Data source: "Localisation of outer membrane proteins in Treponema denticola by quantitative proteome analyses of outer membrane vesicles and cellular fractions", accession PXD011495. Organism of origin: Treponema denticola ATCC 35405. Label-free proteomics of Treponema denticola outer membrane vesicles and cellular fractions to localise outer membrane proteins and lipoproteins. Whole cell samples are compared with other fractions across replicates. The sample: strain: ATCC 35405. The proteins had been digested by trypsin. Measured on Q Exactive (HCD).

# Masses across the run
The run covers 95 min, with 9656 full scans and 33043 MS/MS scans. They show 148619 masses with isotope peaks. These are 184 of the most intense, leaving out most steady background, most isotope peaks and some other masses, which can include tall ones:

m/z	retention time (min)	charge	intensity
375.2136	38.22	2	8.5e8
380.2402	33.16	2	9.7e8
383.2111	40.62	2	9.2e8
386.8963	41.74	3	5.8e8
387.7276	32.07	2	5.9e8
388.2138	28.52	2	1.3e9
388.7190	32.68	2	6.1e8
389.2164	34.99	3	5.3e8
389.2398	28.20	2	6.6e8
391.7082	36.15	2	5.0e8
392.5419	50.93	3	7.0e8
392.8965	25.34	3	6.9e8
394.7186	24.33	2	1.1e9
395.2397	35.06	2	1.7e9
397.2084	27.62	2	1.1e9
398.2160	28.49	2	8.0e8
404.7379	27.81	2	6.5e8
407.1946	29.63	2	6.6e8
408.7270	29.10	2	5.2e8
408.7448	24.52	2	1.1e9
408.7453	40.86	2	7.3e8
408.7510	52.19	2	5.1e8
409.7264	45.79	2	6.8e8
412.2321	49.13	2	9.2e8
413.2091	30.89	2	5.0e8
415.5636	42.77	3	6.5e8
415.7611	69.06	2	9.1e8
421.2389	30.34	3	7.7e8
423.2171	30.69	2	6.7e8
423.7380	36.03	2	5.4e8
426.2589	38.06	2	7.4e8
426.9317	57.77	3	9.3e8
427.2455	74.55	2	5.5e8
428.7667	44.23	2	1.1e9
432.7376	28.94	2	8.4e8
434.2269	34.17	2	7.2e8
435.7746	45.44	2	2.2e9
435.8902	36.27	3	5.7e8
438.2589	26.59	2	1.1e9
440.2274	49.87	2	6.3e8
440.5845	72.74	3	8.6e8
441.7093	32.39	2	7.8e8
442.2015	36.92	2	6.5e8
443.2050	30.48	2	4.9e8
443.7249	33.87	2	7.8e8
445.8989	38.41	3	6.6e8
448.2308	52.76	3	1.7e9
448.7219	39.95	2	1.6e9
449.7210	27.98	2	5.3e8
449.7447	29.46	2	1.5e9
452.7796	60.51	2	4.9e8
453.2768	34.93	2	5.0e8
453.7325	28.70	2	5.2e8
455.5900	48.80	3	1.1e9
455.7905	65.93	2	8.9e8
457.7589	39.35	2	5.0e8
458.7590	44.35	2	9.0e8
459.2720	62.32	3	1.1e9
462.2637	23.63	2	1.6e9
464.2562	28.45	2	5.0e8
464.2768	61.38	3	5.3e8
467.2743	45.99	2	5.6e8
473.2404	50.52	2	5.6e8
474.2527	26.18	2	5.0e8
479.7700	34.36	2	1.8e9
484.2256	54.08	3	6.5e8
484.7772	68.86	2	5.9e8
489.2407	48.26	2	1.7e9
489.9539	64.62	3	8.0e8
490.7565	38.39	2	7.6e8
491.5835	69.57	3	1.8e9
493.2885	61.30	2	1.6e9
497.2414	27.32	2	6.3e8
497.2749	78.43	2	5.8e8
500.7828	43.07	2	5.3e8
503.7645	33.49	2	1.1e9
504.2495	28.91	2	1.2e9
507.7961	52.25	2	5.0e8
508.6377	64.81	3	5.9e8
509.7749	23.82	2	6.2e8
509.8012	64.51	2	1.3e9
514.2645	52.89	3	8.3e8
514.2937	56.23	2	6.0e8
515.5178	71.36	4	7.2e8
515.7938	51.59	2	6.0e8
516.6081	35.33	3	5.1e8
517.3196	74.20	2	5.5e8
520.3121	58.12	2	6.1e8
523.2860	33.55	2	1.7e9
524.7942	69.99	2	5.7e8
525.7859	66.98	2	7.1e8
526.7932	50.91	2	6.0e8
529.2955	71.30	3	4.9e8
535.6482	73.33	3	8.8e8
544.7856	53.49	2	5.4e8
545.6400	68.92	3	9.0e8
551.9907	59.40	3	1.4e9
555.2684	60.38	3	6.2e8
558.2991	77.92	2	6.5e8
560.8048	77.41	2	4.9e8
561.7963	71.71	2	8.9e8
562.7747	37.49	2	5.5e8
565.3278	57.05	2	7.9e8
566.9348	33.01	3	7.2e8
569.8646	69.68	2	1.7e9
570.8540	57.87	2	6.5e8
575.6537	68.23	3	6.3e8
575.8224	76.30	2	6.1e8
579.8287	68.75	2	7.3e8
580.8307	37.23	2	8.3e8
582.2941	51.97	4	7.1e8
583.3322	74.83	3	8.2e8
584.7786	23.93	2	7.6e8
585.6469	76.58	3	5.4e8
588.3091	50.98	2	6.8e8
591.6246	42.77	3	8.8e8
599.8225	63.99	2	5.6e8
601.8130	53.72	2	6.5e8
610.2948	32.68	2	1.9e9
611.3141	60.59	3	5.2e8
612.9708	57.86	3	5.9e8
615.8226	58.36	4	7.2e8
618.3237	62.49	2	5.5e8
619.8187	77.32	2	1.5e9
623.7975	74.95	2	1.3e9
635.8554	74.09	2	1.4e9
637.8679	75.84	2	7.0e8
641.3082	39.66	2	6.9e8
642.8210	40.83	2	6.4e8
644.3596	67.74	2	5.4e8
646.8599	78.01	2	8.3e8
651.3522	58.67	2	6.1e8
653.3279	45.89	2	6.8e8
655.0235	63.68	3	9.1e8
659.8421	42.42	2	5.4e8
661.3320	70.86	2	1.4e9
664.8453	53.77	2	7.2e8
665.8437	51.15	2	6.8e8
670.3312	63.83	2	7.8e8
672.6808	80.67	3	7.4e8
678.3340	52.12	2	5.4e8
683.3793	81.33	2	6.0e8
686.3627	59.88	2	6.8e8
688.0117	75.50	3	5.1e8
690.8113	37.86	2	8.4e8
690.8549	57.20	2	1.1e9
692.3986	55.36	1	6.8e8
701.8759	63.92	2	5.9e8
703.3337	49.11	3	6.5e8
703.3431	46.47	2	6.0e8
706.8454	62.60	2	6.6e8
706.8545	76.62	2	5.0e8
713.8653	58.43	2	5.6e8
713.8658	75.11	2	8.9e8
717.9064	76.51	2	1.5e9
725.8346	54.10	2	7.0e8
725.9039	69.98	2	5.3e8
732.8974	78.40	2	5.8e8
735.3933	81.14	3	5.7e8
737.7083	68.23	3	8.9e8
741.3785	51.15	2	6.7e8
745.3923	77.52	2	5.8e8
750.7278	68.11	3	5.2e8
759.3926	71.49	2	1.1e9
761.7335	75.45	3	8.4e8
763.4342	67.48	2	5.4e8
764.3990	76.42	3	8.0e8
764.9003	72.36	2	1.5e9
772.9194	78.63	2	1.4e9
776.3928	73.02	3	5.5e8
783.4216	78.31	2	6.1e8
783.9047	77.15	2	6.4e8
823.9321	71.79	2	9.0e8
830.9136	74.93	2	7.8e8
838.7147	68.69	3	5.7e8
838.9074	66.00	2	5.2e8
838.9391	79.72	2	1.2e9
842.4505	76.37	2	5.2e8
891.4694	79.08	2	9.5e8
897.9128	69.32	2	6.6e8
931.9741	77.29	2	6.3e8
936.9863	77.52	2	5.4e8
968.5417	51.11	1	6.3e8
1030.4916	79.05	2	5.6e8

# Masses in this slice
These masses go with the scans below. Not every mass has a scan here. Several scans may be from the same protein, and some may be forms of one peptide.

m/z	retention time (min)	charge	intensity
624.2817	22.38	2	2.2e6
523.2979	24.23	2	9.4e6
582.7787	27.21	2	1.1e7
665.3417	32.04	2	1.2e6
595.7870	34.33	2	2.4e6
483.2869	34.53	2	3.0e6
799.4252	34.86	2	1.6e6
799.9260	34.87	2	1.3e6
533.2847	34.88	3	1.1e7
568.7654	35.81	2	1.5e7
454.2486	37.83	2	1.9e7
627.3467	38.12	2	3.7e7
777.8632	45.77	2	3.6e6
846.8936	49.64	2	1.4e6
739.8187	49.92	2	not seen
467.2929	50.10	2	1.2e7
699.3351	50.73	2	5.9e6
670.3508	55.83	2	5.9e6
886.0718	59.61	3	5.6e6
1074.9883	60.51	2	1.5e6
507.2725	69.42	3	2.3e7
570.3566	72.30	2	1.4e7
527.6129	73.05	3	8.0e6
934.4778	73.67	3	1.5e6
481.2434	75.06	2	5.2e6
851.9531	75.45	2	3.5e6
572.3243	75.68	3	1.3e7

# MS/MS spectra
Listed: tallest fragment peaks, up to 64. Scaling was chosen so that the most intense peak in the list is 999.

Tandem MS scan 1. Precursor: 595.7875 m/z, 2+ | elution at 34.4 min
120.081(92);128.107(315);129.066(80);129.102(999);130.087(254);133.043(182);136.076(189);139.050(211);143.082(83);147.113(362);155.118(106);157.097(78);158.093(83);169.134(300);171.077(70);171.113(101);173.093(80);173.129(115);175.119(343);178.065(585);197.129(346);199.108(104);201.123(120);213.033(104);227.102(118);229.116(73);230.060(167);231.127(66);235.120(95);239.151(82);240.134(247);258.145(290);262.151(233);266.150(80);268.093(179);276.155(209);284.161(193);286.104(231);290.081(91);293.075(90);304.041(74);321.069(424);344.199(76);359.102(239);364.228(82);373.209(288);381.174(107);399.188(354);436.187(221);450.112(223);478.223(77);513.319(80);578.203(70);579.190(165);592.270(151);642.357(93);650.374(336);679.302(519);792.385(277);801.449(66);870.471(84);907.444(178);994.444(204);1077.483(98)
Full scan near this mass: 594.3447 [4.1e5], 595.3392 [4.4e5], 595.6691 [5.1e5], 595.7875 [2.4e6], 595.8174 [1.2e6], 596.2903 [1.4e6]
Proposed peptide: [Delta:H(2)C(2)]-LGSDLSNSESR
Reliability: 0.80
Explained peaks:
m/z 175.119: y1+
m/z 262.151: y2+
m/z 478.223: y4+
m/z 592.270: y5+
m/z 679.302: y6+
m/z 792.385: y7+
m/z 994.444: y9+
m/z 197.129: b2+
m/z 284.161: b3+
m/z 399.188: b4+
m/z 158.093: y1-NH3+
m/z 266.150: b3-H2O+
m/z 381.174: b4-H2O+
m/z 169.134: a2+

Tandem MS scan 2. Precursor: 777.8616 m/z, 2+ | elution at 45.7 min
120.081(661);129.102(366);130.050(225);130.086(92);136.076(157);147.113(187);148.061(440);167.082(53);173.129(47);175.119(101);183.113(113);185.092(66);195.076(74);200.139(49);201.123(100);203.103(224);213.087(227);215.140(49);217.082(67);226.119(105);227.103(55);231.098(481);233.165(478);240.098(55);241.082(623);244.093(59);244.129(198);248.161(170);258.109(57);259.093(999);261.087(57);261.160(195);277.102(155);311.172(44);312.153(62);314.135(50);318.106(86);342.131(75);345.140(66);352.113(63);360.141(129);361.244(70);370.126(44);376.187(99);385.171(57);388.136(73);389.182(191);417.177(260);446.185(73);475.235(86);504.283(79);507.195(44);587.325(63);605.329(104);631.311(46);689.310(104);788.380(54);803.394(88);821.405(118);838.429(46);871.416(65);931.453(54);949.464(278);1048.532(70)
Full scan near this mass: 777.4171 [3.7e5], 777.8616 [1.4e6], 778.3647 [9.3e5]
Proposed peptide: FLDKTSEQVTEEE
Reliability: 0.99
Explained peaks:
m/z 148.061: y1+
m/z 277.102: y2+
m/z 507.195: y4+
m/z 261.160: b2+
m/z 376.187: b3+
m/z 504.283: b4+
m/z 605.329: b5+
m/z 821.405: b7+
m/z 949.464: b8+
m/z 475.235: b8++
m/z 1048.532: b9+
m/z 130.050: y1-H2O+
m/z 259.093: y2-H2O+
m/z 388.136: y3-H2O+
m/z 587.325: b5-H2O+
m/z 803.394: b7-H2O+
m/z 931.453: b8-H2O+
m/z 233.165: a2+
m/z 173.129: int. VT-CO
m/z 183.113: int. VT-H2O
m/z 201.123: int. VT
m/z 203.103: int. TE-CO
m/z 213.087: int. TE-H2O
m/z 217.082: int. SE
m/z 231.098: int. TE
m/z 240.098: int. EQ-H2O
m/z 244.129: int. DK
m/z 258.109: int. EQ
m/z 342.131: int. TEE-H2O
m/z 345.140: int. SEQ
m/z 360.141: int. TEE
m/z 446.185: int. TSEQ
m/z 120.081: immonium F

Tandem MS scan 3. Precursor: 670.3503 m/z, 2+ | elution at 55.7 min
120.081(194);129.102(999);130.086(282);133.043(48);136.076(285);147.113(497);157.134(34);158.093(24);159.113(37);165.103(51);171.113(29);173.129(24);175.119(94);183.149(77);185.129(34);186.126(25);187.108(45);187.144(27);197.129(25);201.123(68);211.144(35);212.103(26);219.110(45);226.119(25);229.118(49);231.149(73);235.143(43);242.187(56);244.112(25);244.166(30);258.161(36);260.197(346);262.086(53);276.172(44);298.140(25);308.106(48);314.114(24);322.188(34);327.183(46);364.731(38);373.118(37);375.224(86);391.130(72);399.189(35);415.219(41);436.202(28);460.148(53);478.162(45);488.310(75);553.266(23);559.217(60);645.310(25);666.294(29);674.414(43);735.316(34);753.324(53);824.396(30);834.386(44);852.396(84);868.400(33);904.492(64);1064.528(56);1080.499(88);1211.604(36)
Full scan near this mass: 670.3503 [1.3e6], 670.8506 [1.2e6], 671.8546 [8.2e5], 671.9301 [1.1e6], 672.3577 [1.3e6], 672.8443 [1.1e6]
Proposed peptide: KFC[Carbamidomethyl]TESVLDIK
Reliability: 0.99
Explained peaks:
m/z 147.113: y1+
m/z 260.197: y2+
m/z 375.224: y3+
m/z 488.310: y4+
m/z 674.414: y6+
m/z 904.492: y8+
m/z 1064.528: y9+
m/z 1211.604: y10+
m/z 276.172: b2+
m/z 436.202: b3+
m/z 666.294: b5+
m/z 753.324: b6+
m/z 852.396: b7+
m/z 1080.499: b9+
m/z 129.102: y1-H2O+
m/z 130.086: y1-NH3+
m/z 242.187: y2-H2O+
m/z 258.161: b2-H2O+
m/z 735.316: b6-H2O+
m/z 834.386: b7-H2O+
m/z 824.396: a7+
m/z 159.113: int. SV-CO
m/z 187.108: int. SV
m/z 201.123: int. LD-CO
m/z 229.118: int. LD
m/z 262.086: int. C[Carbamidomethyl]T
m/z 308.106: int. FC[Carbamidomethyl]
m/z 373.118: int. C[Carbamidomethyl]TE-H2O
m/z 391.130: int. C[Carbamidomethyl]TE
m/z 415.219: int. SVLD
m/z 478.162: int. C[Carbamidomethyl]TES
m/z 120.081: immonium F
m/z 133.043: immonium C(cam)

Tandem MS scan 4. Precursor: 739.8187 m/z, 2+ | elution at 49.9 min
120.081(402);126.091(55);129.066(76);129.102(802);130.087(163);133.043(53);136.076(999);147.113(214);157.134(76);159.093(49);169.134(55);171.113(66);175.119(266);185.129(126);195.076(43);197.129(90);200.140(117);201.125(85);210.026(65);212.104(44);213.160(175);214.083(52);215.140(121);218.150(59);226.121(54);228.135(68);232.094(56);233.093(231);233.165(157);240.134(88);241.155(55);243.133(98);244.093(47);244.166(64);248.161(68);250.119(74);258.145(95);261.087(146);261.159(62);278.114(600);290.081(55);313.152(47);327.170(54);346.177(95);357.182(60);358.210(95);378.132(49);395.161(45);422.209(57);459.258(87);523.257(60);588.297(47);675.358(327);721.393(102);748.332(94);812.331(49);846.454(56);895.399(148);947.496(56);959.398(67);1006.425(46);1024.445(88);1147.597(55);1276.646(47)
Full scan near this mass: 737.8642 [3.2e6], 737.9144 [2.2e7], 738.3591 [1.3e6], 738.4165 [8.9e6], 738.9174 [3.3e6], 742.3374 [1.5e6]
Proposed peptide: YNIEFC[Carbamidomethyl]ETM[Oxidation]QK
Reliability: 0.99
Explained peaks:
m/z 147.113: y1+
m/z 422.209: y3+
m/z 523.257: y4+
m/z 812.331: y6+
m/z 959.398: y7+
m/z 278.114: b2+
m/z 129.102: y1-H2O+
m/z 130.087: y1-NH3+
m/z 258.145: y2-NH3+
m/z 358.210: y3-CH4SO+
m/z 459.258: y4-CH4SO+
m/z 588.297: y5-CH4SO+
m/z 748.332: y6-CH4SO+
m/z 895.399: y7-CH4SO+
m/z 1024.445: y8-CH4SO+
m/z 261.087: b2-NH3+
m/z 250.119: a2+
m/z 378.132: int. ETM[Oxidation]
m/z 120.081: immonium F
m/z 133.043: immonium C(cam)
m/z 136.076: immonium Y

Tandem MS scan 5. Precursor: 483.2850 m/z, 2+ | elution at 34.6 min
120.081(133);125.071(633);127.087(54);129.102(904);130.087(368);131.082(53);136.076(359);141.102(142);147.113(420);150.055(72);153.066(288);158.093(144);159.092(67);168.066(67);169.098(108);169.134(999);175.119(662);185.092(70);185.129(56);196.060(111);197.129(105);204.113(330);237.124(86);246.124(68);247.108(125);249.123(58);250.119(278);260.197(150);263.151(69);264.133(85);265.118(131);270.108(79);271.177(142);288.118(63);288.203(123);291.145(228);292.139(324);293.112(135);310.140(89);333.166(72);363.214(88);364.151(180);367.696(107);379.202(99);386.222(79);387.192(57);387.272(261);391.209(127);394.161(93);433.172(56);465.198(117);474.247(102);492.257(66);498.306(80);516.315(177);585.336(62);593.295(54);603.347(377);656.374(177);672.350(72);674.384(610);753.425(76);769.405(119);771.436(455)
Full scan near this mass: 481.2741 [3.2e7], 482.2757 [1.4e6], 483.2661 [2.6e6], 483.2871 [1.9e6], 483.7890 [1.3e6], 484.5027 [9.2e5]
Proposed peptide: KTYEAILK
Reliability: 0.90
Explained peaks:
m/z 147.113: y1+
m/z 260.197: y2+
m/z 593.295: b5+
m/z 129.102: y1-H2O+
m/z 130.087: y1-NH3+
m/z 136.076: immonium Y

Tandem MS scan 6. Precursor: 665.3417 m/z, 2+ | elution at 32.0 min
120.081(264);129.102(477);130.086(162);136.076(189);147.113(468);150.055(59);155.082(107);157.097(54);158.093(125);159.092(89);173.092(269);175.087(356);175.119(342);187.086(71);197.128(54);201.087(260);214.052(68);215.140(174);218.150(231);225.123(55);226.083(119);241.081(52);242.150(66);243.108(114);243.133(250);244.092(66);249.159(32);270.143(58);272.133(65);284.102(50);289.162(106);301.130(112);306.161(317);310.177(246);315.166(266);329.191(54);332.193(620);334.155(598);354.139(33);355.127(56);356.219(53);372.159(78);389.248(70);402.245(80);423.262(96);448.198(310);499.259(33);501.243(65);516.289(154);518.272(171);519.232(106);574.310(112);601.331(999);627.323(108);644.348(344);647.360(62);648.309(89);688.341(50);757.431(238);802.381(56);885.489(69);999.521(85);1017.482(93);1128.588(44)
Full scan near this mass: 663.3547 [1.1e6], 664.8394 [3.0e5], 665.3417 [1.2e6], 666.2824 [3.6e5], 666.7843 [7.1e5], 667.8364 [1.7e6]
Proposed peptide: AEENQIQNLNR selected as M+1
Reliability: 0.90
Explained peaks:
m/z 175.119: y1+
m/z 289.162: y2+
m/z 402.245: y3+
m/z 516.289: y4+
m/z 644.348: y5+
m/z 757.431: y6+
m/z 885.489: y7+
m/z 201.087: b2+
m/z 158.093: y1-NH3+
m/z 272.133: y2-NH3+
m/z 499.259: y4-NH3+
m/z 627.323: y5-NH3+
m/z 173.092: a2+

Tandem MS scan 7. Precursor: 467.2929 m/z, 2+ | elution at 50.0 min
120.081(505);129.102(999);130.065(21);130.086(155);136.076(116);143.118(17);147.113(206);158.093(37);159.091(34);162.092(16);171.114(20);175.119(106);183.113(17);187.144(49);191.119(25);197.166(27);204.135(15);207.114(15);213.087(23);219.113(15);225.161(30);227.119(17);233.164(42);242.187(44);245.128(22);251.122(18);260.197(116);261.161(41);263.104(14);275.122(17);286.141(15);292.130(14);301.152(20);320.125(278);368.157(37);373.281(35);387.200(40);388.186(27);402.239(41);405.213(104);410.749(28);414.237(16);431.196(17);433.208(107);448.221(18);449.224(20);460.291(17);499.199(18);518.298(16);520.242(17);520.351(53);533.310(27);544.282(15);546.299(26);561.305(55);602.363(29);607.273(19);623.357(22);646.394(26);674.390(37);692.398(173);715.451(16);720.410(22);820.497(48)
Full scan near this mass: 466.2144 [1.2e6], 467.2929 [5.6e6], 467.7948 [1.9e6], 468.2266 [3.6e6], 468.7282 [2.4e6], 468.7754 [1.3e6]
Proposed peptide: LKGDFLLK
Reliability: 0.99
Explained peaks:
m/z 147.113: y1+
m/z 260.197: y2+
m/z 373.281: y3+
m/z 520.351: y4+
m/z 692.398: y6+
m/z 820.497: y7+
m/z 410.749: y7++
m/z 242.187: b2+
m/z 414.237: b4+
m/z 561.305: b5+
m/z 674.390: b6+
m/z 129.102: y1-H2O+
m/z 130.086: y1-NH3+
m/z 402.239: y7-NH3++
m/z 225.161: b2-NH3+
m/z 544.282: b5-NH3+
m/z 533.310: a5+
m/z 646.394: a6+
m/z 301.152: int. KGD
m/z 320.125: int. GDF
m/z 433.208: int. GDFL
m/z 448.221: int. KGDF
m/z 120.081: immonium F

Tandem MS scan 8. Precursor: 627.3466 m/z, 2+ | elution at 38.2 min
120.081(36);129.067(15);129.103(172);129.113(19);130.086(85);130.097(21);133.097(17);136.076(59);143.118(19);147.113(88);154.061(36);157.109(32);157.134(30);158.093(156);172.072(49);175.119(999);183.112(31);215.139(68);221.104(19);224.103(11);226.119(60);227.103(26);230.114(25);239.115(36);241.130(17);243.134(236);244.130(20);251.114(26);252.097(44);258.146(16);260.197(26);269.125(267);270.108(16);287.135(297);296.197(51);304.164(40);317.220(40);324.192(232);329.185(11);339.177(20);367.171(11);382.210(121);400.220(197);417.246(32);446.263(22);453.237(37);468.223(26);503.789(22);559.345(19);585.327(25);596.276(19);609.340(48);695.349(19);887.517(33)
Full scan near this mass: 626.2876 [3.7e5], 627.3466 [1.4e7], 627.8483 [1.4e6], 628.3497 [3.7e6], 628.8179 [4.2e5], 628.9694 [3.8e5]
Proposed peptide: no confident match

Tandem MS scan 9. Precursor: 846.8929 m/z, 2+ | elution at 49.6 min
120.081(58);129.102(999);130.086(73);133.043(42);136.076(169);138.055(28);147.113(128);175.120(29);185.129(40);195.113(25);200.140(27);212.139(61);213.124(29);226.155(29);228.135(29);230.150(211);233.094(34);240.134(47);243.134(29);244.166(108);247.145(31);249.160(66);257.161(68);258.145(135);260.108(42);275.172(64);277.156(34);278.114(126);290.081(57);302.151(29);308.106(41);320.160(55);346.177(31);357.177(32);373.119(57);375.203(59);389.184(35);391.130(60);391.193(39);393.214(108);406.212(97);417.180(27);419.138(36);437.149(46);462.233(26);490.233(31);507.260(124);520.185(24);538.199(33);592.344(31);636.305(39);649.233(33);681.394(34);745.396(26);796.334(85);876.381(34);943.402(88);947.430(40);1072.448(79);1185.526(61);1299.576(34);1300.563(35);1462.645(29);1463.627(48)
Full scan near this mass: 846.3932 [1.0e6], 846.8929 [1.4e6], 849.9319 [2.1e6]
Proposed peptide: TKYNIEFC[Carbamidomethyl]ETMQK selected as M+1
Reliability: 0.50
Close rivals: TKYN[Deamidated]IEFC[Carbamidomethyl]ETMQK [0.50]
Explained peaks (top candidate):
m/z 147.113: y1+
m/z 275.172: y2+
m/z 406.212: y3+
m/z 636.305: y5+
m/z 796.334: y6+
m/z 943.402: y7+
m/z 1072.448: y8+
m/z 1299.576: y10+
m/z 1462.645: y11+
m/z 230.150: b2+
m/z 393.214: b3+
m/z 507.260: b4+
m/z 1185.526: b9+
m/z 129.102: y1-H2O+
m/z 130.086: y1-NH3+
m/z 257.161: y2-H2O+
m/z 258.145: y2-NH3+
m/z 389.184: y3-NH3+
m/z 212.139: b2-H2O+
m/z 213.124: b2-NH3+
m/z 375.203: b3-H2O+
m/z 490.233: b4-NH3+
m/z 357.177: int. NIE
m/z 373.119: int. C[Carbamidomethyl]ET-H2O
m/z 391.130: int. C[Carbamidomethyl]ET
m/z 419.138: int. EFC[Carbamidomethyl]-H2O
m/z 437.149: int. EFC[Carbamidomethyl]
m/z 538.199: int. FC[Carbamidomethyl]ET
m/z 120.081: immonium F
m/z 133.043: immonium C(cam)
m/z 136.076: immonium Y

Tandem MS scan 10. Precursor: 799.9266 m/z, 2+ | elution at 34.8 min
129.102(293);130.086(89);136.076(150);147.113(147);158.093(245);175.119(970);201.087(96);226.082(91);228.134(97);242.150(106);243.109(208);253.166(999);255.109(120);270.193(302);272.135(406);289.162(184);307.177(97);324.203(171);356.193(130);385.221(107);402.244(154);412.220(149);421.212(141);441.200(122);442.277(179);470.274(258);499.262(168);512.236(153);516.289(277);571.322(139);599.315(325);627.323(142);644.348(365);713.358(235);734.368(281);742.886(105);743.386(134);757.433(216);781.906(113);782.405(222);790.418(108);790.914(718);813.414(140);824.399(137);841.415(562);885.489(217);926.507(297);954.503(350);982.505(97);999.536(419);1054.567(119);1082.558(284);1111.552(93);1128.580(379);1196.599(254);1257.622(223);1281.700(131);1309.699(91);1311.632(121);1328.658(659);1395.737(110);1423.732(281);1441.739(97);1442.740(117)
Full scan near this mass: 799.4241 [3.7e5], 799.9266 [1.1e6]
Proposed peptide: IRAEENQIQNLNR selected as M+1
Reliability: 0.99
Explained peaks:
m/z 175.119: y1+
m/z 289.162: y2+
m/z 402.244: y3+
m/z 516.289: y4+
m/z 644.348: y5+
m/z 757.433: y6+
m/z 885.489: y7+
m/z 999.536: y8+
m/z 1128.580: y9+
m/z 1257.622: y10+
m/z 1328.658: y11+
m/z 742.886: y12++
m/z 270.193: b2+
m/z 470.274: b4+
m/z 599.315: b5+
m/z 713.358: b6+
m/z 841.415: b7+
m/z 421.212: b7++
m/z 954.503: b8+
m/z 1082.558: b9+
m/z 1196.599: b10+
m/z 1309.699: b11+
m/z 1423.732: b12+
m/z 158.093: y1-NH3+
m/z 272.135: y2-NH3+
m/z 385.221: y3-NH3+
m/z 499.262: y4-NH3+
m/z 627.323: y5-NH3+
m/z 982.505: y8-NH3+
m/z 1111.552: y9-NH3+
m/z 1311.632: y11-NH3+
m/z 734.368: y12-NH3++
m/z 253.166: b2-NH3+
m/z 324.203: b3-NH3+
m/z 442.277: a4+
m/z 571.322: a5+
m/z 926.507: a8+
m/z 1054.567: a9+
m/z 1281.700: a11+
m/z 1395.737: a12+
m/z 790.418: parent-H2O++
m/z 790.914: parent-NH3++
m/z 201.087: int. AE
m/z 228.134: int. NL
m/z 242.150: int. QI
m/z 243.109: int. NQ
m/z 356.193: int. NQI
m/z 743.386: y12++ 13C

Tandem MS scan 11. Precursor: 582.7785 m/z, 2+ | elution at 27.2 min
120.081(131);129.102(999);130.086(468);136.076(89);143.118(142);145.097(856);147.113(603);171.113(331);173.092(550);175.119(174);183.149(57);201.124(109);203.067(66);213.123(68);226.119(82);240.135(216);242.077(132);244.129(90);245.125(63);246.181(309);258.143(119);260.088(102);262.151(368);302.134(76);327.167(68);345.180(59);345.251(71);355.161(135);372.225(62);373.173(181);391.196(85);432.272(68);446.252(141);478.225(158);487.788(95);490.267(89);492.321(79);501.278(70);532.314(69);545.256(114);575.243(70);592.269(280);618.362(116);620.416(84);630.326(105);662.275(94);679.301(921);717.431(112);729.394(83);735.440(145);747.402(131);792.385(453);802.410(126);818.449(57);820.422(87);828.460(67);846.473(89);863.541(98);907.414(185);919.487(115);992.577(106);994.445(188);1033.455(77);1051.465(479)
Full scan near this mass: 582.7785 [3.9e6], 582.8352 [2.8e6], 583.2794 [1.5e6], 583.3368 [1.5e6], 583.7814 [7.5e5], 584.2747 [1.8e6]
Proposed peptide: LGSDLSNSESR
Reliability: 0.99
Explained peaks:
m/z 175.119: y1+
m/z 262.151: y2+
m/z 391.196: y3+
m/z 478.225: y4+
m/z 592.269: y5+
m/z 679.301: y6+
m/z 792.385: y7+
m/z 907.414: y8+
m/z 994.445: y9+
m/z 1051.465: y10+
m/z 171.113: b2+
m/z 258.143: b3+
m/z 373.173: b4+
m/z 245.125: y2-NH3+
m/z 575.243: y5-NH3+
m/z 662.275: y6-NH3+
m/z 1033.455: y10-H2O+
m/z 240.135: b3-H2O+
m/z 355.161: b4-H2O+
m/z 143.118: a2+
m/z 345.180: a4+
m/z 242.077: int. GSD-H2O
m/z 260.088: int. GSD

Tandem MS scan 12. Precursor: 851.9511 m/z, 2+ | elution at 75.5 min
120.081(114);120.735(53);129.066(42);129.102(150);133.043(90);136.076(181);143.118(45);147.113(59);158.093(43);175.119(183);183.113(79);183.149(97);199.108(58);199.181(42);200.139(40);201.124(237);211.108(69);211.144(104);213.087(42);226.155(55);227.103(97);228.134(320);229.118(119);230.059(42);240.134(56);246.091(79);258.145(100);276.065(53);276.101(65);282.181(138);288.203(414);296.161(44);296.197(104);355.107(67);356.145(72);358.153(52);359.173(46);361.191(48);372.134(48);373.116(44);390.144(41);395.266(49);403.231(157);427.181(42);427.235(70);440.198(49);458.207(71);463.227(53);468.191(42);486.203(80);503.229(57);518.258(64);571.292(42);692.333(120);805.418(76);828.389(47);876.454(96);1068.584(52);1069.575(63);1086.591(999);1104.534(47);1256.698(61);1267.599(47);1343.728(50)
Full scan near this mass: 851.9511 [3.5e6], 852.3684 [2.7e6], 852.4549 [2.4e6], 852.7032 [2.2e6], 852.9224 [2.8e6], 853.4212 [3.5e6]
Proposed peptide: LNMSGIPLAITQSGSGR selected as M+1
Reliability: 0.99
Explained peaks:
m/z 175.119: y1+
m/z 463.227: y5+
m/z 692.333: y7+
m/z 805.418: y8+
m/z 876.454: y9+
m/z 1086.591: y11+
m/z 1256.698: y13+
m/z 1343.728: y14+
m/z 228.134: b2+
m/z 359.173: b3+
m/z 503.229: b5+
m/z 158.093: y1-NH3+
m/z 1068.584: y11-H2O+
m/z 211.108: b2-NH3+
m/z 486.203: b5-NH3+
m/z 200.139: a2+
m/z 240.134: int. SGI-H2O
m/z 258.145: int. SGI
m/z 276.101: int. MSG
m/z 282.181: int. PLA
m/z 390.144: int. NMSG
m/z 395.266: int. IPLA

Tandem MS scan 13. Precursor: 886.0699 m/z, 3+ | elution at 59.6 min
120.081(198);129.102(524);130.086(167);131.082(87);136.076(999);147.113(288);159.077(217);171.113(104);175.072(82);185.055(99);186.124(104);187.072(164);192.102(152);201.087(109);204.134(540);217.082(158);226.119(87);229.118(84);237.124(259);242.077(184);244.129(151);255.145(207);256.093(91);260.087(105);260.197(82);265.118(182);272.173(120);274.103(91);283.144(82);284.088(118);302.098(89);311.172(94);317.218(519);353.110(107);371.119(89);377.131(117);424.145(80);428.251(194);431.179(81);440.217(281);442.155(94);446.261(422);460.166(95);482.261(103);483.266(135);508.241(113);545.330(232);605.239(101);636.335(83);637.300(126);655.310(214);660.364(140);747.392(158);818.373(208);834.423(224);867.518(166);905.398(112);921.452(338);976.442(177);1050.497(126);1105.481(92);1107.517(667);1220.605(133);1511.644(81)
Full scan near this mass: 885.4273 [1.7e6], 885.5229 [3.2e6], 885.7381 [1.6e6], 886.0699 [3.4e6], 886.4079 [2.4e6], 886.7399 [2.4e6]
Proposed peptide: YTDKFYSAEGDSALGESSSDVELGK selected as M+1
Reliability: 0.99
Explained peaks:
m/z 147.113: y1+
m/z 204.134: y2+
m/z 317.218: y3+
m/z 446.261: y4+
m/z 545.330: y5+
m/z 660.364: y6+
m/z 747.392: y7+
m/z 834.423: y8+
m/z 921.452: y9+
m/z 1050.497: y10+
m/z 1107.517: y11+
m/z 1220.605: y12+
m/z 265.118: b2+
m/z 508.241: b4+
m/z 655.310: b5+
m/z 818.373: b6+
m/z 905.398: b7+
m/z 976.442: b8+
m/z 1105.481: b9+
m/z 129.102: y1-H2O+
m/z 130.086: y1-NH3+
m/z 186.124: y2-H2O+
m/z 428.251: y4-H2O+
m/z 637.300: b5-H2O+
m/z 237.124: a2+
m/z 131.082: int. SA-CO
m/z 159.077: int. SA
m/z 171.113: int. LG
m/z 175.072: int. SS
m/z 187.072: int. EG
m/z 201.087: int. AE
m/z 217.082: int. TD
m/z 229.118: int. VE
m/z 242.077: int. GDS-H2O
m/z 244.129: int. DK
m/z 256.093: int. DSA-H2O
m/z 260.087: int. GDS
m/z 274.103: int. DSA
m/z 284.088: int. EGD-H2O
m/z 302.098: int. EGD
m/z 377.131: int. SSSD
m/z 431.179: int. SDVE
m/z 120.081: immonium F
m/z 136.076: immonium Y

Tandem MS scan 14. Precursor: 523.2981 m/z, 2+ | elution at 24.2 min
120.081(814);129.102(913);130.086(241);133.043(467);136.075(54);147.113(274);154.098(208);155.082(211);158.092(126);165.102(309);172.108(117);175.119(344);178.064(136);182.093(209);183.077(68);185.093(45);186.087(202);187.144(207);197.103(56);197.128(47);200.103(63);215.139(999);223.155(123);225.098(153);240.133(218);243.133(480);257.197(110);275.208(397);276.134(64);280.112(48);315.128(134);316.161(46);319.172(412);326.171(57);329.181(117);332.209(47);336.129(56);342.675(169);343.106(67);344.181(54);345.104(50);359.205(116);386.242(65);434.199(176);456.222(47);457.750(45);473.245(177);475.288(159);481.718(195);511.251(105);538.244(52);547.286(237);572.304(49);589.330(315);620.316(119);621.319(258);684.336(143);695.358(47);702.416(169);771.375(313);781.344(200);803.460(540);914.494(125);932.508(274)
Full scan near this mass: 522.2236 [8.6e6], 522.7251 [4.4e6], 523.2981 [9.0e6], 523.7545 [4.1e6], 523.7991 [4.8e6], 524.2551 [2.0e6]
Proposed peptide: IETLNAEKK
Reliability: 0.99
Explained peaks:
m/z 147.113: y1+
m/z 275.208: y2+
m/z 475.288: y4+
m/z 589.330: y5+
m/z 702.416: y6+
m/z 803.460: y7+
m/z 932.508: y8+
m/z 243.133: b2+
m/z 344.181: b3+
m/z 129.102: y1-H2O+
m/z 130.086: y1-NH3+
m/z 257.197: y2-H2O+
m/z 386.242: y3-H2O+
m/z 572.304: y5-NH3+
m/z 914.494: y8-H2O+
m/z 457.750: y8-H2O++
m/z 326.171: b3-H2O+
m/z 215.139: a2+
m/z 315.128: int. NAE
m/z 329.181: int. TLN

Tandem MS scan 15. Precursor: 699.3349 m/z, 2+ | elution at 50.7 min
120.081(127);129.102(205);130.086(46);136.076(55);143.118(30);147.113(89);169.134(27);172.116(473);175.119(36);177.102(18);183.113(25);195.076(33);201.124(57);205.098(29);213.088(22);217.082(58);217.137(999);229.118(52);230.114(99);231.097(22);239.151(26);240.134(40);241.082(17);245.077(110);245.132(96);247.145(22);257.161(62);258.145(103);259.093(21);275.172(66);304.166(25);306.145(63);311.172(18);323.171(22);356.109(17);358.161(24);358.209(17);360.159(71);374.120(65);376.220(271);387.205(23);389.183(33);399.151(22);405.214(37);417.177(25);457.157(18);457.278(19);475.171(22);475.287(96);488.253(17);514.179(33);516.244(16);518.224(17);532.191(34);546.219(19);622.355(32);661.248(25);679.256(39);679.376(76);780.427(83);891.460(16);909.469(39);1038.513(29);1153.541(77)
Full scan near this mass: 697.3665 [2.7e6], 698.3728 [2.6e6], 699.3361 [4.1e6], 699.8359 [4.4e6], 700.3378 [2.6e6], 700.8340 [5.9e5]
Proposed peptide: MIDEETGFVTQK
Reliability: 0.99
Explained peaks:
m/z 147.113: y1+
m/z 275.172: y2+
m/z 376.220: y3+
m/z 475.287: y4+
m/z 622.355: y5+
m/z 679.376: y6+
m/z 780.427: y7+
m/z 909.469: y8+
m/z 1038.513: y9+
m/z 1153.541: y10+
m/z 245.132: b2+
m/z 360.159: b3+
m/z 129.102: y1-H2O+
m/z 130.086: y1-NH3+
m/z 257.161: y2-H2O+
m/z 258.145: y2-NH3+
m/z 358.209: y3-H2O+
m/z 457.278: y4-H2O+
m/z 891.460: y8-H2O+
m/z 217.137: a2+
m/z 177.102: int. GF-CO
m/z 183.113: int. VT-H2O
m/z 201.124: int. VT
m/z 205.098: int. GF
m/z 213.088: int. ET-H2O
m/z 217.082: int. DE-CO
m/z 229.118: int. ID
m/z 230.114: int. TQ
m/z 231.097: int. ET
m/z 241.082: int. EE-H2O
m/z 245.077: int. DE
m/z 247.145: int. FV
m/z 259.093: int. EE
m/z 304.166: int. GFV
m/z 306.145: int. TGF
m/z 356.109: int. DEE-H2O
m/z 358.161: int. IDE
m/z 374.120: int. DEE
m/z 405.214: int. TGFV
m/z 475.171: int. DEET
m/z 120.081: immonium F

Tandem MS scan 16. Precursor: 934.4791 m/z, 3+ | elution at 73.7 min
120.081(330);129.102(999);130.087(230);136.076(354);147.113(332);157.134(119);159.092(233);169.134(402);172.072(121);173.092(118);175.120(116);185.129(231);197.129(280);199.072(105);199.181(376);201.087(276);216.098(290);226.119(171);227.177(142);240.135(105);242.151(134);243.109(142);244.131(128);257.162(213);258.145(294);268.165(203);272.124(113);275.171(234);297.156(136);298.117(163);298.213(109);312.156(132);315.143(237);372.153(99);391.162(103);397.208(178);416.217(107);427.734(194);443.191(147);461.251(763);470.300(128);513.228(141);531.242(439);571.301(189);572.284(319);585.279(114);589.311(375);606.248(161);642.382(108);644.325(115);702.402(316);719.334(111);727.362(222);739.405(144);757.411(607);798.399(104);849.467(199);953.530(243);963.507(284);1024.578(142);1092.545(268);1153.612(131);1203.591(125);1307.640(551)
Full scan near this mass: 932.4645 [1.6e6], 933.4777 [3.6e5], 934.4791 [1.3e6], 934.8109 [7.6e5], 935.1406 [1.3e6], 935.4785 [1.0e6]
Proposed peptide: LIKDTADPVAEANGVSQENFLQWQK
Reliability: 0.99
Explained peaks:
m/z 147.113: y1+
m/z 275.171: y2+
m/z 461.251: y3+
m/z 589.311: y4+
m/z 702.402: y5+
m/z 849.467: y6+
m/z 963.507: y7+
m/z 1092.545: y8+
m/z 1307.640: y10+
m/z 227.177: b2+
m/z 470.300: b4+
m/z 642.382: b6+
m/z 757.411: b7+
m/z 427.734: b8++
m/z 953.530: b9+
m/z 1024.578: b10+
m/z 1153.612: b11+
m/z 129.102: y1-H2O+
m/z 130.087: y1-NH3+
m/z 257.162: y2-H2O+
m/z 258.145: y2-NH3+
m/z 571.301: y4-H2O+
m/z 572.284: y4-NH3+
m/z 1203.591: y9-NH3+
m/z 169.134: b3-H2O++
m/z 739.405: b7-H2O+
m/z 199.181: a2+
m/z 172.072: int. NG
m/z 173.092: int. TA
m/z 197.129: int. PV
m/z 201.087: int. AE
m/z 216.098: int. SQ
m/z 242.151: int. LQ
m/z 243.109: int. ANG
m/z 244.131: int. KD
m/z 268.165: int. PVA
m/z 272.124: int. AEA
m/z 312.156: int. DPV
m/z 315.143: int. QW
m/z 372.153: int. QEN
m/z 391.162: int. ENF
m/z 397.208: int. PVAE
m/z 416.217: int. KDTA
m/z 120.081: immonium F
m/z 159.092: immonium W

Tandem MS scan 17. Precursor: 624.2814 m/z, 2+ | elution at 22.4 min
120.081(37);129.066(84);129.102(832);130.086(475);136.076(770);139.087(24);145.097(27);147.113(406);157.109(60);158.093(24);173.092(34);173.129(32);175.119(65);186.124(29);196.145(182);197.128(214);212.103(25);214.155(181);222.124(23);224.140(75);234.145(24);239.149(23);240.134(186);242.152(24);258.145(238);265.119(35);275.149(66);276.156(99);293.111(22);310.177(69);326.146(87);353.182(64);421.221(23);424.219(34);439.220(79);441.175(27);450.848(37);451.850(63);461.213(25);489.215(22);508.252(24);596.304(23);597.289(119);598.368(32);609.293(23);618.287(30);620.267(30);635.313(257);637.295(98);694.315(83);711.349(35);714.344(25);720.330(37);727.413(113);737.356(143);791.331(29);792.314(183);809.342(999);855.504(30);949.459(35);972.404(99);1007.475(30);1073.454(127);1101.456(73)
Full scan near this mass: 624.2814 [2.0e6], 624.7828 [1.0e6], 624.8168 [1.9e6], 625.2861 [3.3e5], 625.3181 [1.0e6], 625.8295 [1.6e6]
Proposed peptide: RYTSEGDYEK
Reliability: 0.99
Explained peaks:
m/z 147.113: y1+
m/z 276.156: y2+
m/z 439.220: y3+
m/z 421.221: b3+
m/z 508.252: b4+
m/z 637.295: b5+
m/z 694.315: b6+
m/z 809.342: b7+
m/z 972.404: b8+
m/z 1101.456: b9+
m/z 129.102: y1-H2O+
m/z 130.086: y1-NH3+
m/z 258.145: y2-H2O+
m/z 1073.454: y9-H2O+
m/z 620.267: b5-NH3+
m/z 791.331: b7-H2O+
m/z 792.314: b7-NH3+
m/z 265.119: int. YT
m/z 293.111: int. YE
m/z 136.076: immonium Y

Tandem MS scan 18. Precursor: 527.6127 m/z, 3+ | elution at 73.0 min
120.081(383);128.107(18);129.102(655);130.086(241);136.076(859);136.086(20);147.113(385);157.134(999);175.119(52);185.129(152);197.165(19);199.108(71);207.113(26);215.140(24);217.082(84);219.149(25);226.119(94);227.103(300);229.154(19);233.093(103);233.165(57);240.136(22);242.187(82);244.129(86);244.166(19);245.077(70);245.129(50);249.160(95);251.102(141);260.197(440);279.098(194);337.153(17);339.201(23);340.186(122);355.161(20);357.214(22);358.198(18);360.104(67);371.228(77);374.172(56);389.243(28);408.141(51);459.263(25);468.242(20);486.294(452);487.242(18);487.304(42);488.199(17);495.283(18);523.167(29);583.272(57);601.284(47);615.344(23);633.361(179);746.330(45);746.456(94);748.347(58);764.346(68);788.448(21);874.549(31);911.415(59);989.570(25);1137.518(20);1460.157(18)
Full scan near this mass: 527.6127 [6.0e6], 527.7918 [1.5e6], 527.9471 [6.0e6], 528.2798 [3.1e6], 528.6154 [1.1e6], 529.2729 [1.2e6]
Proposed peptide: ALYDEDKLFPELK
Reliability: 0.99
Explained peaks:
m/z 147.113: y1+
m/z 260.197: y2+
m/z 389.243: y3+
m/z 486.294: y4+
m/z 633.361: y5+
m/z 746.456: y6+
m/z 874.549: y7+
m/z 989.570: y8+
m/z 495.283: y8++
m/z 185.129: b2+
m/z 129.102: y1-H2O+
m/z 130.086: y1-NH3+
m/z 242.187: y2-H2O+
m/z 371.228: y3-H2O+
m/z 615.344: y5-H2O+
m/z 157.134: a2+
m/z 199.108: int. PE-CO
m/z 217.082: int. DE-CO
m/z 227.103: int. PE
m/z 244.129: int. DK
m/z 245.077: int. DE
m/z 245.129: int. FP
m/z 251.102: int. YD-CO
m/z 279.098: int. YD
m/z 340.186: int. PEL
m/z 357.214: int. DKL
m/z 360.104: int. DED
m/z 374.172: int. FPE
m/z 408.141: int. YDE
m/z 488.199: int. DEDK
m/z 523.167: int. YDED
m/z 120.081: immonium F
m/z 136.076: immonium Y

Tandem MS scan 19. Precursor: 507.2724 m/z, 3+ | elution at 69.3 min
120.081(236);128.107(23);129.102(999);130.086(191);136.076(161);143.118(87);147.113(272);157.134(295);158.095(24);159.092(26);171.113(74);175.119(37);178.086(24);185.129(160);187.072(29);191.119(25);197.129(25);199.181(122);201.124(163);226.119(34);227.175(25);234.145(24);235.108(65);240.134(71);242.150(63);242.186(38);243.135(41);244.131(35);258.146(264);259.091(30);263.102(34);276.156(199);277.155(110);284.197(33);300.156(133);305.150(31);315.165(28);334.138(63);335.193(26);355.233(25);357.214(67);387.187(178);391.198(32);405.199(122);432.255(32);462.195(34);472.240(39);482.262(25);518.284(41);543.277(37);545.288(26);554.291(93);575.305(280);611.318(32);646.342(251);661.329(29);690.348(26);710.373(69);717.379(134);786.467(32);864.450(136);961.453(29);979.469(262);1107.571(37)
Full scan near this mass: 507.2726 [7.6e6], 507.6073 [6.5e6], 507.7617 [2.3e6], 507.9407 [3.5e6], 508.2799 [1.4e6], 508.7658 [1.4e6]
Proposed peptide: IADLKDFAAGLEEK
Reliability: 0.99
Explained peaks:
m/z 147.113: y1+
m/z 276.156: y2+
m/z 405.199: y3+
m/z 518.284: y4+
m/z 575.305: y5+
m/z 646.342: y6+
m/z 717.379: y7+
m/z 864.450: y8+
m/z 979.469: y9+
m/z 1107.571: y10+
m/z 554.291: y10++
m/z 185.129: b2+
m/z 300.156: b3+
m/z 129.102: y1-H2O+
m/z 130.086: y1-NH3+
m/z 258.146: y2-H2O+
m/z 387.187: y3-H2O+
m/z 545.288: y10-H2O++
m/z 157.134: a2+
m/z 143.118: int. GL-CO
m/z 171.113: int. GL
m/z 187.072: int. AD
m/z 235.108: int. DF-CO
m/z 242.150: int. AGL
m/z 242.186: int. LK
m/z 243.135: int. LE
m/z 244.131: int. KD
m/z 259.091: int. EE
m/z 263.102: int. DF
m/z 334.138: int. DFA
m/z 357.214: int. DLK
m/z 391.198: int. KDF
m/z 472.240: int. DLKD
m/z 120.081: immonium F

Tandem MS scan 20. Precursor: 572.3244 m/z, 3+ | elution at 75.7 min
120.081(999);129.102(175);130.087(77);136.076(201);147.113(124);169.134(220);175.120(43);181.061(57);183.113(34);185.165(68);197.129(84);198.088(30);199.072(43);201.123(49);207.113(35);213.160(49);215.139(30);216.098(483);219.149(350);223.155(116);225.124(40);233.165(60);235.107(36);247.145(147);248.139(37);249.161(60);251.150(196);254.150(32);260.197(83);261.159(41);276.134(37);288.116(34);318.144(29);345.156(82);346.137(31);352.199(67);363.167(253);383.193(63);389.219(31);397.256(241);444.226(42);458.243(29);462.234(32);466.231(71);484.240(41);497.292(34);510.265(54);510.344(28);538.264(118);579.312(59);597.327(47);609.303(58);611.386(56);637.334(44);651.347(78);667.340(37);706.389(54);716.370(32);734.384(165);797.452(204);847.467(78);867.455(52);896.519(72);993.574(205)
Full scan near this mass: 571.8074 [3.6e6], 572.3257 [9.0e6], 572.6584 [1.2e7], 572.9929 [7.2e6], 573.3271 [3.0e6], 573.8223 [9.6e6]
Proposed peptide: VFSQFLPVGETIHIK
Reliability: 0.99
Explained peaks:
m/z 147.113: y1+
m/z 260.197: y2+
m/z 397.256: y3+
m/z 510.344: y4+
m/z 611.386: y5+
m/z 797.452: y7+
m/z 896.519: y8+
m/z 993.574: y9+
m/z 497.292: y9++
m/z 247.145: b2+
m/z 462.234: b4+
m/z 609.303: b5+
m/z 129.102: y1-H2O+
m/z 130.087: y1-NH3+
m/z 444.226: b4-H2O+
m/z 219.149: a2+
m/z 169.134: int. PV-CO
m/z 197.129: int. PV
m/z 198.088: int. SQ-H2O
m/z 207.113: int. FS-CO
m/z 215.139: int. TI
m/z 216.098: int. SQ
m/z 223.155: int. IH-CO
m/z 233.165: int. FL-CO
m/z 235.107: int. FS
m/z 248.139: int. QF-CO
m/z 251.150: int. IH
m/z 254.150: int. PVG
m/z 261.159: int. FL
m/z 276.134: int. QF
m/z 345.156: int. FSQ-H2O
m/z 352.199: int. TIH
m/z 363.167: int. FSQ
m/z 383.193: int. PVGE
m/z 389.219: int. QFL
m/z 484.240: int. PVGET
m/z 597.327: int. PVGETI
m/z 120.081: immonium F

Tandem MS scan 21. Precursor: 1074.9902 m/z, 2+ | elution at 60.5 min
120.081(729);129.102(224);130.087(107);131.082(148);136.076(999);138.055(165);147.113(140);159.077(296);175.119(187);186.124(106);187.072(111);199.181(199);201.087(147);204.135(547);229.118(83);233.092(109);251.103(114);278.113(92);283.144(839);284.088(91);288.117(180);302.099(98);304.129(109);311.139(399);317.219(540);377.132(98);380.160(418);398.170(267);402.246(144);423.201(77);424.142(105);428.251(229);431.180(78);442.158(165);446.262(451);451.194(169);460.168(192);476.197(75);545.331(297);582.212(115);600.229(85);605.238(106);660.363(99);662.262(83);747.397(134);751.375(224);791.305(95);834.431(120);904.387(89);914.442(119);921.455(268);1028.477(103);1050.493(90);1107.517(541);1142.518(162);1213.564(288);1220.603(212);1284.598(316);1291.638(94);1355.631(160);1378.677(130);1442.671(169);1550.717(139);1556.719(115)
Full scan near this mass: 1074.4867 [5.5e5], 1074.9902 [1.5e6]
Proposed peptide: FYSAEGDSALGESSSDVELGK selected as M+1
Reliability: 0.99
Explained peaks:
m/z 147.113: y1+
m/z 204.135: y2+
m/z 317.219: y3+
m/z 446.262: y4+
m/z 545.331: y5+
m/z 660.363: y6+
m/z 747.397: y7+
m/z 921.455: y9+
m/z 1050.493: y10+
m/z 1107.517: y11+
m/z 1220.603: y12+
m/z 1291.638: y13+
m/z 1378.677: y14+
m/z 1550.717: y16+
m/z 311.139: b2+
m/z 398.170: b3+
m/z 129.102: y1-H2O+
m/z 130.087: y1-NH3+
m/z 186.124: y2-H2O+
m/z 428.251: y4-H2O+
m/z 380.160: b3-H2O+
m/z 451.194: b4-H2O+
m/z 283.144: a2+
m/z 131.082: int. SA-CO
m/z 159.077: int. SA
m/z 187.072: int. EG
m/z 201.087: int. AE
m/z 229.118: int. VE
m/z 233.092: int. YS-H2O
m/z 251.103: int. YS
m/z 284.088: int. EGD-H2O
m/z 288.117: int. SAE
m/z 302.099: int. EGD
m/z 377.132: int. SSSD
m/z 431.180: int. SDVE
m/z 120.081: immonium F
m/z 136.076: immonium Y

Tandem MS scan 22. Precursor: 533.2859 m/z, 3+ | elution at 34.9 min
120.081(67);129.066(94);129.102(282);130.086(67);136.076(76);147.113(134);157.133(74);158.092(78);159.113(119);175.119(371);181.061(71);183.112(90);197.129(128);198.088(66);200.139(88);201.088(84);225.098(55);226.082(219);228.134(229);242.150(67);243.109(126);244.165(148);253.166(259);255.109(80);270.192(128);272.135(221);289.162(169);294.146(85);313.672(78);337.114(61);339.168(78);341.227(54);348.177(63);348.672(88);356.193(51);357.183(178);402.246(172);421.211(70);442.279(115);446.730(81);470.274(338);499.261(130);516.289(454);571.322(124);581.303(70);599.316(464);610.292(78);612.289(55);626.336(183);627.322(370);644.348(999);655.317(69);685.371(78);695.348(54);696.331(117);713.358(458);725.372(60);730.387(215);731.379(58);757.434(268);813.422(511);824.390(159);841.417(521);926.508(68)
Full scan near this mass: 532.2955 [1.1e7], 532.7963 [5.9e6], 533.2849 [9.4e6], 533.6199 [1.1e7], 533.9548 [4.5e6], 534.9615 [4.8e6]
Proposed peptide: IRAEENQIQNLNR
Reliability: 0.99
Explained peaks:
m/z 175.119: y1+
m/z 289.162: y2+
m/z 402.246: y3+
m/z 516.289: y4+
m/z 644.348: y5+
m/z 757.434: y6+
m/z 270.192: b2+
m/z 341.227: b3+
m/z 470.274: b4+
m/z 599.316: b5+
m/z 713.358: b6+
m/z 357.183: b6++
m/z 841.417: b7+
m/z 421.211: b7++
m/z 158.092: y1-NH3+
m/z 272.135: y2-NH3+
m/z 499.261: y4-NH3+
m/z 627.322: y5-NH3+
m/z 253.166: b2-NH3+
m/z 581.303: b5-H2O+
m/z 695.348: b6-H2O+
m/z 696.331: b6-NH3+
m/z 348.177: b6-H2O++
m/z 348.672: b6-NH3++
m/z 824.390: b7-NH3+
m/z 442.279: a4+
m/z 571.322: a5+
m/z 813.422: a7+
m/z 200.139: int. NL-CO
m/z 201.088: int. AE
m/z 228.134: int. NL
m/z 242.150: int. QI
m/z 243.109: int. NQ
m/z 356.193: int. NQI

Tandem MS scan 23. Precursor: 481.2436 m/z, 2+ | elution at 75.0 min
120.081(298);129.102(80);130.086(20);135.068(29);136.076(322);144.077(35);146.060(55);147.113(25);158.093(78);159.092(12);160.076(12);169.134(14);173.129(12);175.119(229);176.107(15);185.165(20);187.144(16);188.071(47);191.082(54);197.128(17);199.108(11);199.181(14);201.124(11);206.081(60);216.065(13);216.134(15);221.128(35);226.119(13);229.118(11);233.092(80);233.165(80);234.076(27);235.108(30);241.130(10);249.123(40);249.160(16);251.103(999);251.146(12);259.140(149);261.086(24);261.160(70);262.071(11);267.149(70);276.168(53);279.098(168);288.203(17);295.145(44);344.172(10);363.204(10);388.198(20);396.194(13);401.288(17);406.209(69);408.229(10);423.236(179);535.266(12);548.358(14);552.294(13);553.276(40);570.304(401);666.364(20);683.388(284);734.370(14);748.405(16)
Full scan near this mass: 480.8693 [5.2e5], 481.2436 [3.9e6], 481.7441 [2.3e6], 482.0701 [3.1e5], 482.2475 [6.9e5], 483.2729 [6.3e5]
Proposed peptide: DYLFFTR
Reliability: 0.99
Explained peaks:
m/z 175.119: y1+
m/z 276.168: y2+
m/z 423.236: y3+
m/z 570.304: y4+
m/z 683.388: y5+
m/z 279.098: b2+
m/z 158.093: y1-NH3+
m/z 259.140: y2-NH3+
m/z 406.209: y3-NH3+
m/z 552.294: y4-H2O+
m/z 553.276: y4-NH3+
m/z 666.364: y5-NH3+
m/z 261.086: b2-H2O+
m/z 251.103: a2+
m/z 221.128: int. FT-CO
m/z 233.165: int. LF-CO
m/z 249.123: int. FT
m/z 261.160: int. LF
m/z 267.149: int. FF-CO
m/z 295.145: int. FF
m/z 396.194: int. FFT
m/z 408.229: int. LFF
m/z 120.081: immonium F
m/z 136.076: immonium Y

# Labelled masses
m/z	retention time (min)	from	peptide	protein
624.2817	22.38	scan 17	RYTSEGDYEK	Antigen, putative (Q73JZ7)
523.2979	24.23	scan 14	IETLNAEKK	Uncharacterized protein (Q73KH4)
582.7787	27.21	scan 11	LGSDLSNSESR	Uncharacterized protein (Q73KH4)
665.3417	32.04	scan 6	AEENQIQNLNR selected as M+1	Uncharacterized protein (Q73KH4)
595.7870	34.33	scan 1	[Delta:H(2)C(2)]-LGSDLSNSESR (uncertain)	Uncharacterized protein (Q73KH4), if the peptide is right
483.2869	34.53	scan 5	KTYEAILK	Uncharacterized protein (Q73KH4)
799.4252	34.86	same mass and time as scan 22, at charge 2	IRAEENQIQNLNR	Uncharacterized protein (Q73KH4)
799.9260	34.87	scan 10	IRAEENQIQNLNR selected as M+1	Uncharacterized protein (Q73KH4)
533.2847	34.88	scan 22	IRAEENQIQNLNR	Uncharacterized protein (Q73KH4)
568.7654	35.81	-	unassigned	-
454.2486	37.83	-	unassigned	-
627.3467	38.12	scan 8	unassigned	-
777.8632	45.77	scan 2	FLDKTSEQVTEEE	Uncharacterized protein (Q73KH4)
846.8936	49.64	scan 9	TKYNIEFC[Carbamidomethyl]ETMQK selected as M+1 (uncertain)	Uncharacterized protein (Q73KH4)
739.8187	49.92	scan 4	YNIEFC[Carbamidomethyl]ETM[Oxidation]QK	Uncharacterized protein (Q73KH4)
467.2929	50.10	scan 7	LKGDFLLK	Uncharacterized protein (Q73KH4)
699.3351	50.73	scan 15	MIDEETGFVTQK	Uncharacterized protein (Q73KH4)
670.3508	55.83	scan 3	KFC[Carbamidomethyl]TESVLDIK	Uncharacterized protein (Q73KH4)
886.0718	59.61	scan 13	YTDKFYSAEGDSALGESSSDVELGK selected as M+1	Uncharacterized protein (Q73KH4)
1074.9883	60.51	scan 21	FYSAEGDSALGESSSDVELGK selected as M+1	Uncharacterized protein (Q73KH4)
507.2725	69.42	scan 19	IADLKDFAAGLEEK	Uncharacterized protein (Q73KH4)
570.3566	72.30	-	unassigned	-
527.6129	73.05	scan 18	ALYDEDKLFPELK	Uncharacterized protein (Q73KH4)
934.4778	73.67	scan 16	LIKDTADPVAEANGVSQENFLQWQK	Uncharacterized protein (Q73KH4)
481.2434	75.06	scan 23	DYLFFTR	Antigen, putative (Q73JZ7)
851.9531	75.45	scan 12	LNMSGIPLAITQSGSGR selected as M+1	Antigen, putative (Q73JZ7)
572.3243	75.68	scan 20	VFSQFLPVGETIHIK	Antigen, putative (Q73JZ7)

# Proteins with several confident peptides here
- Scans 2, 3, 4, 5, 6, 7, 9, 10, 11, 13, 14, 15, 16, 18, 19, 21 and 22: 16 peptides of Uncharacterized protein (TDE_2244, Q73KH4). These scans cover residues 33-57, 63-73, 103-110, 144-152, 199-230, 233-244, 283-307, 325-350 and 380-406 of its 406 residues. Scan 1 may belong here too.
- Scans 12, 17, 20 and 23: 4 peptides of Antigen, putative (TDE_2542, Q73JZ7). These scans cover residues 82-96, 151-174 and 193-202 of its 461 residues.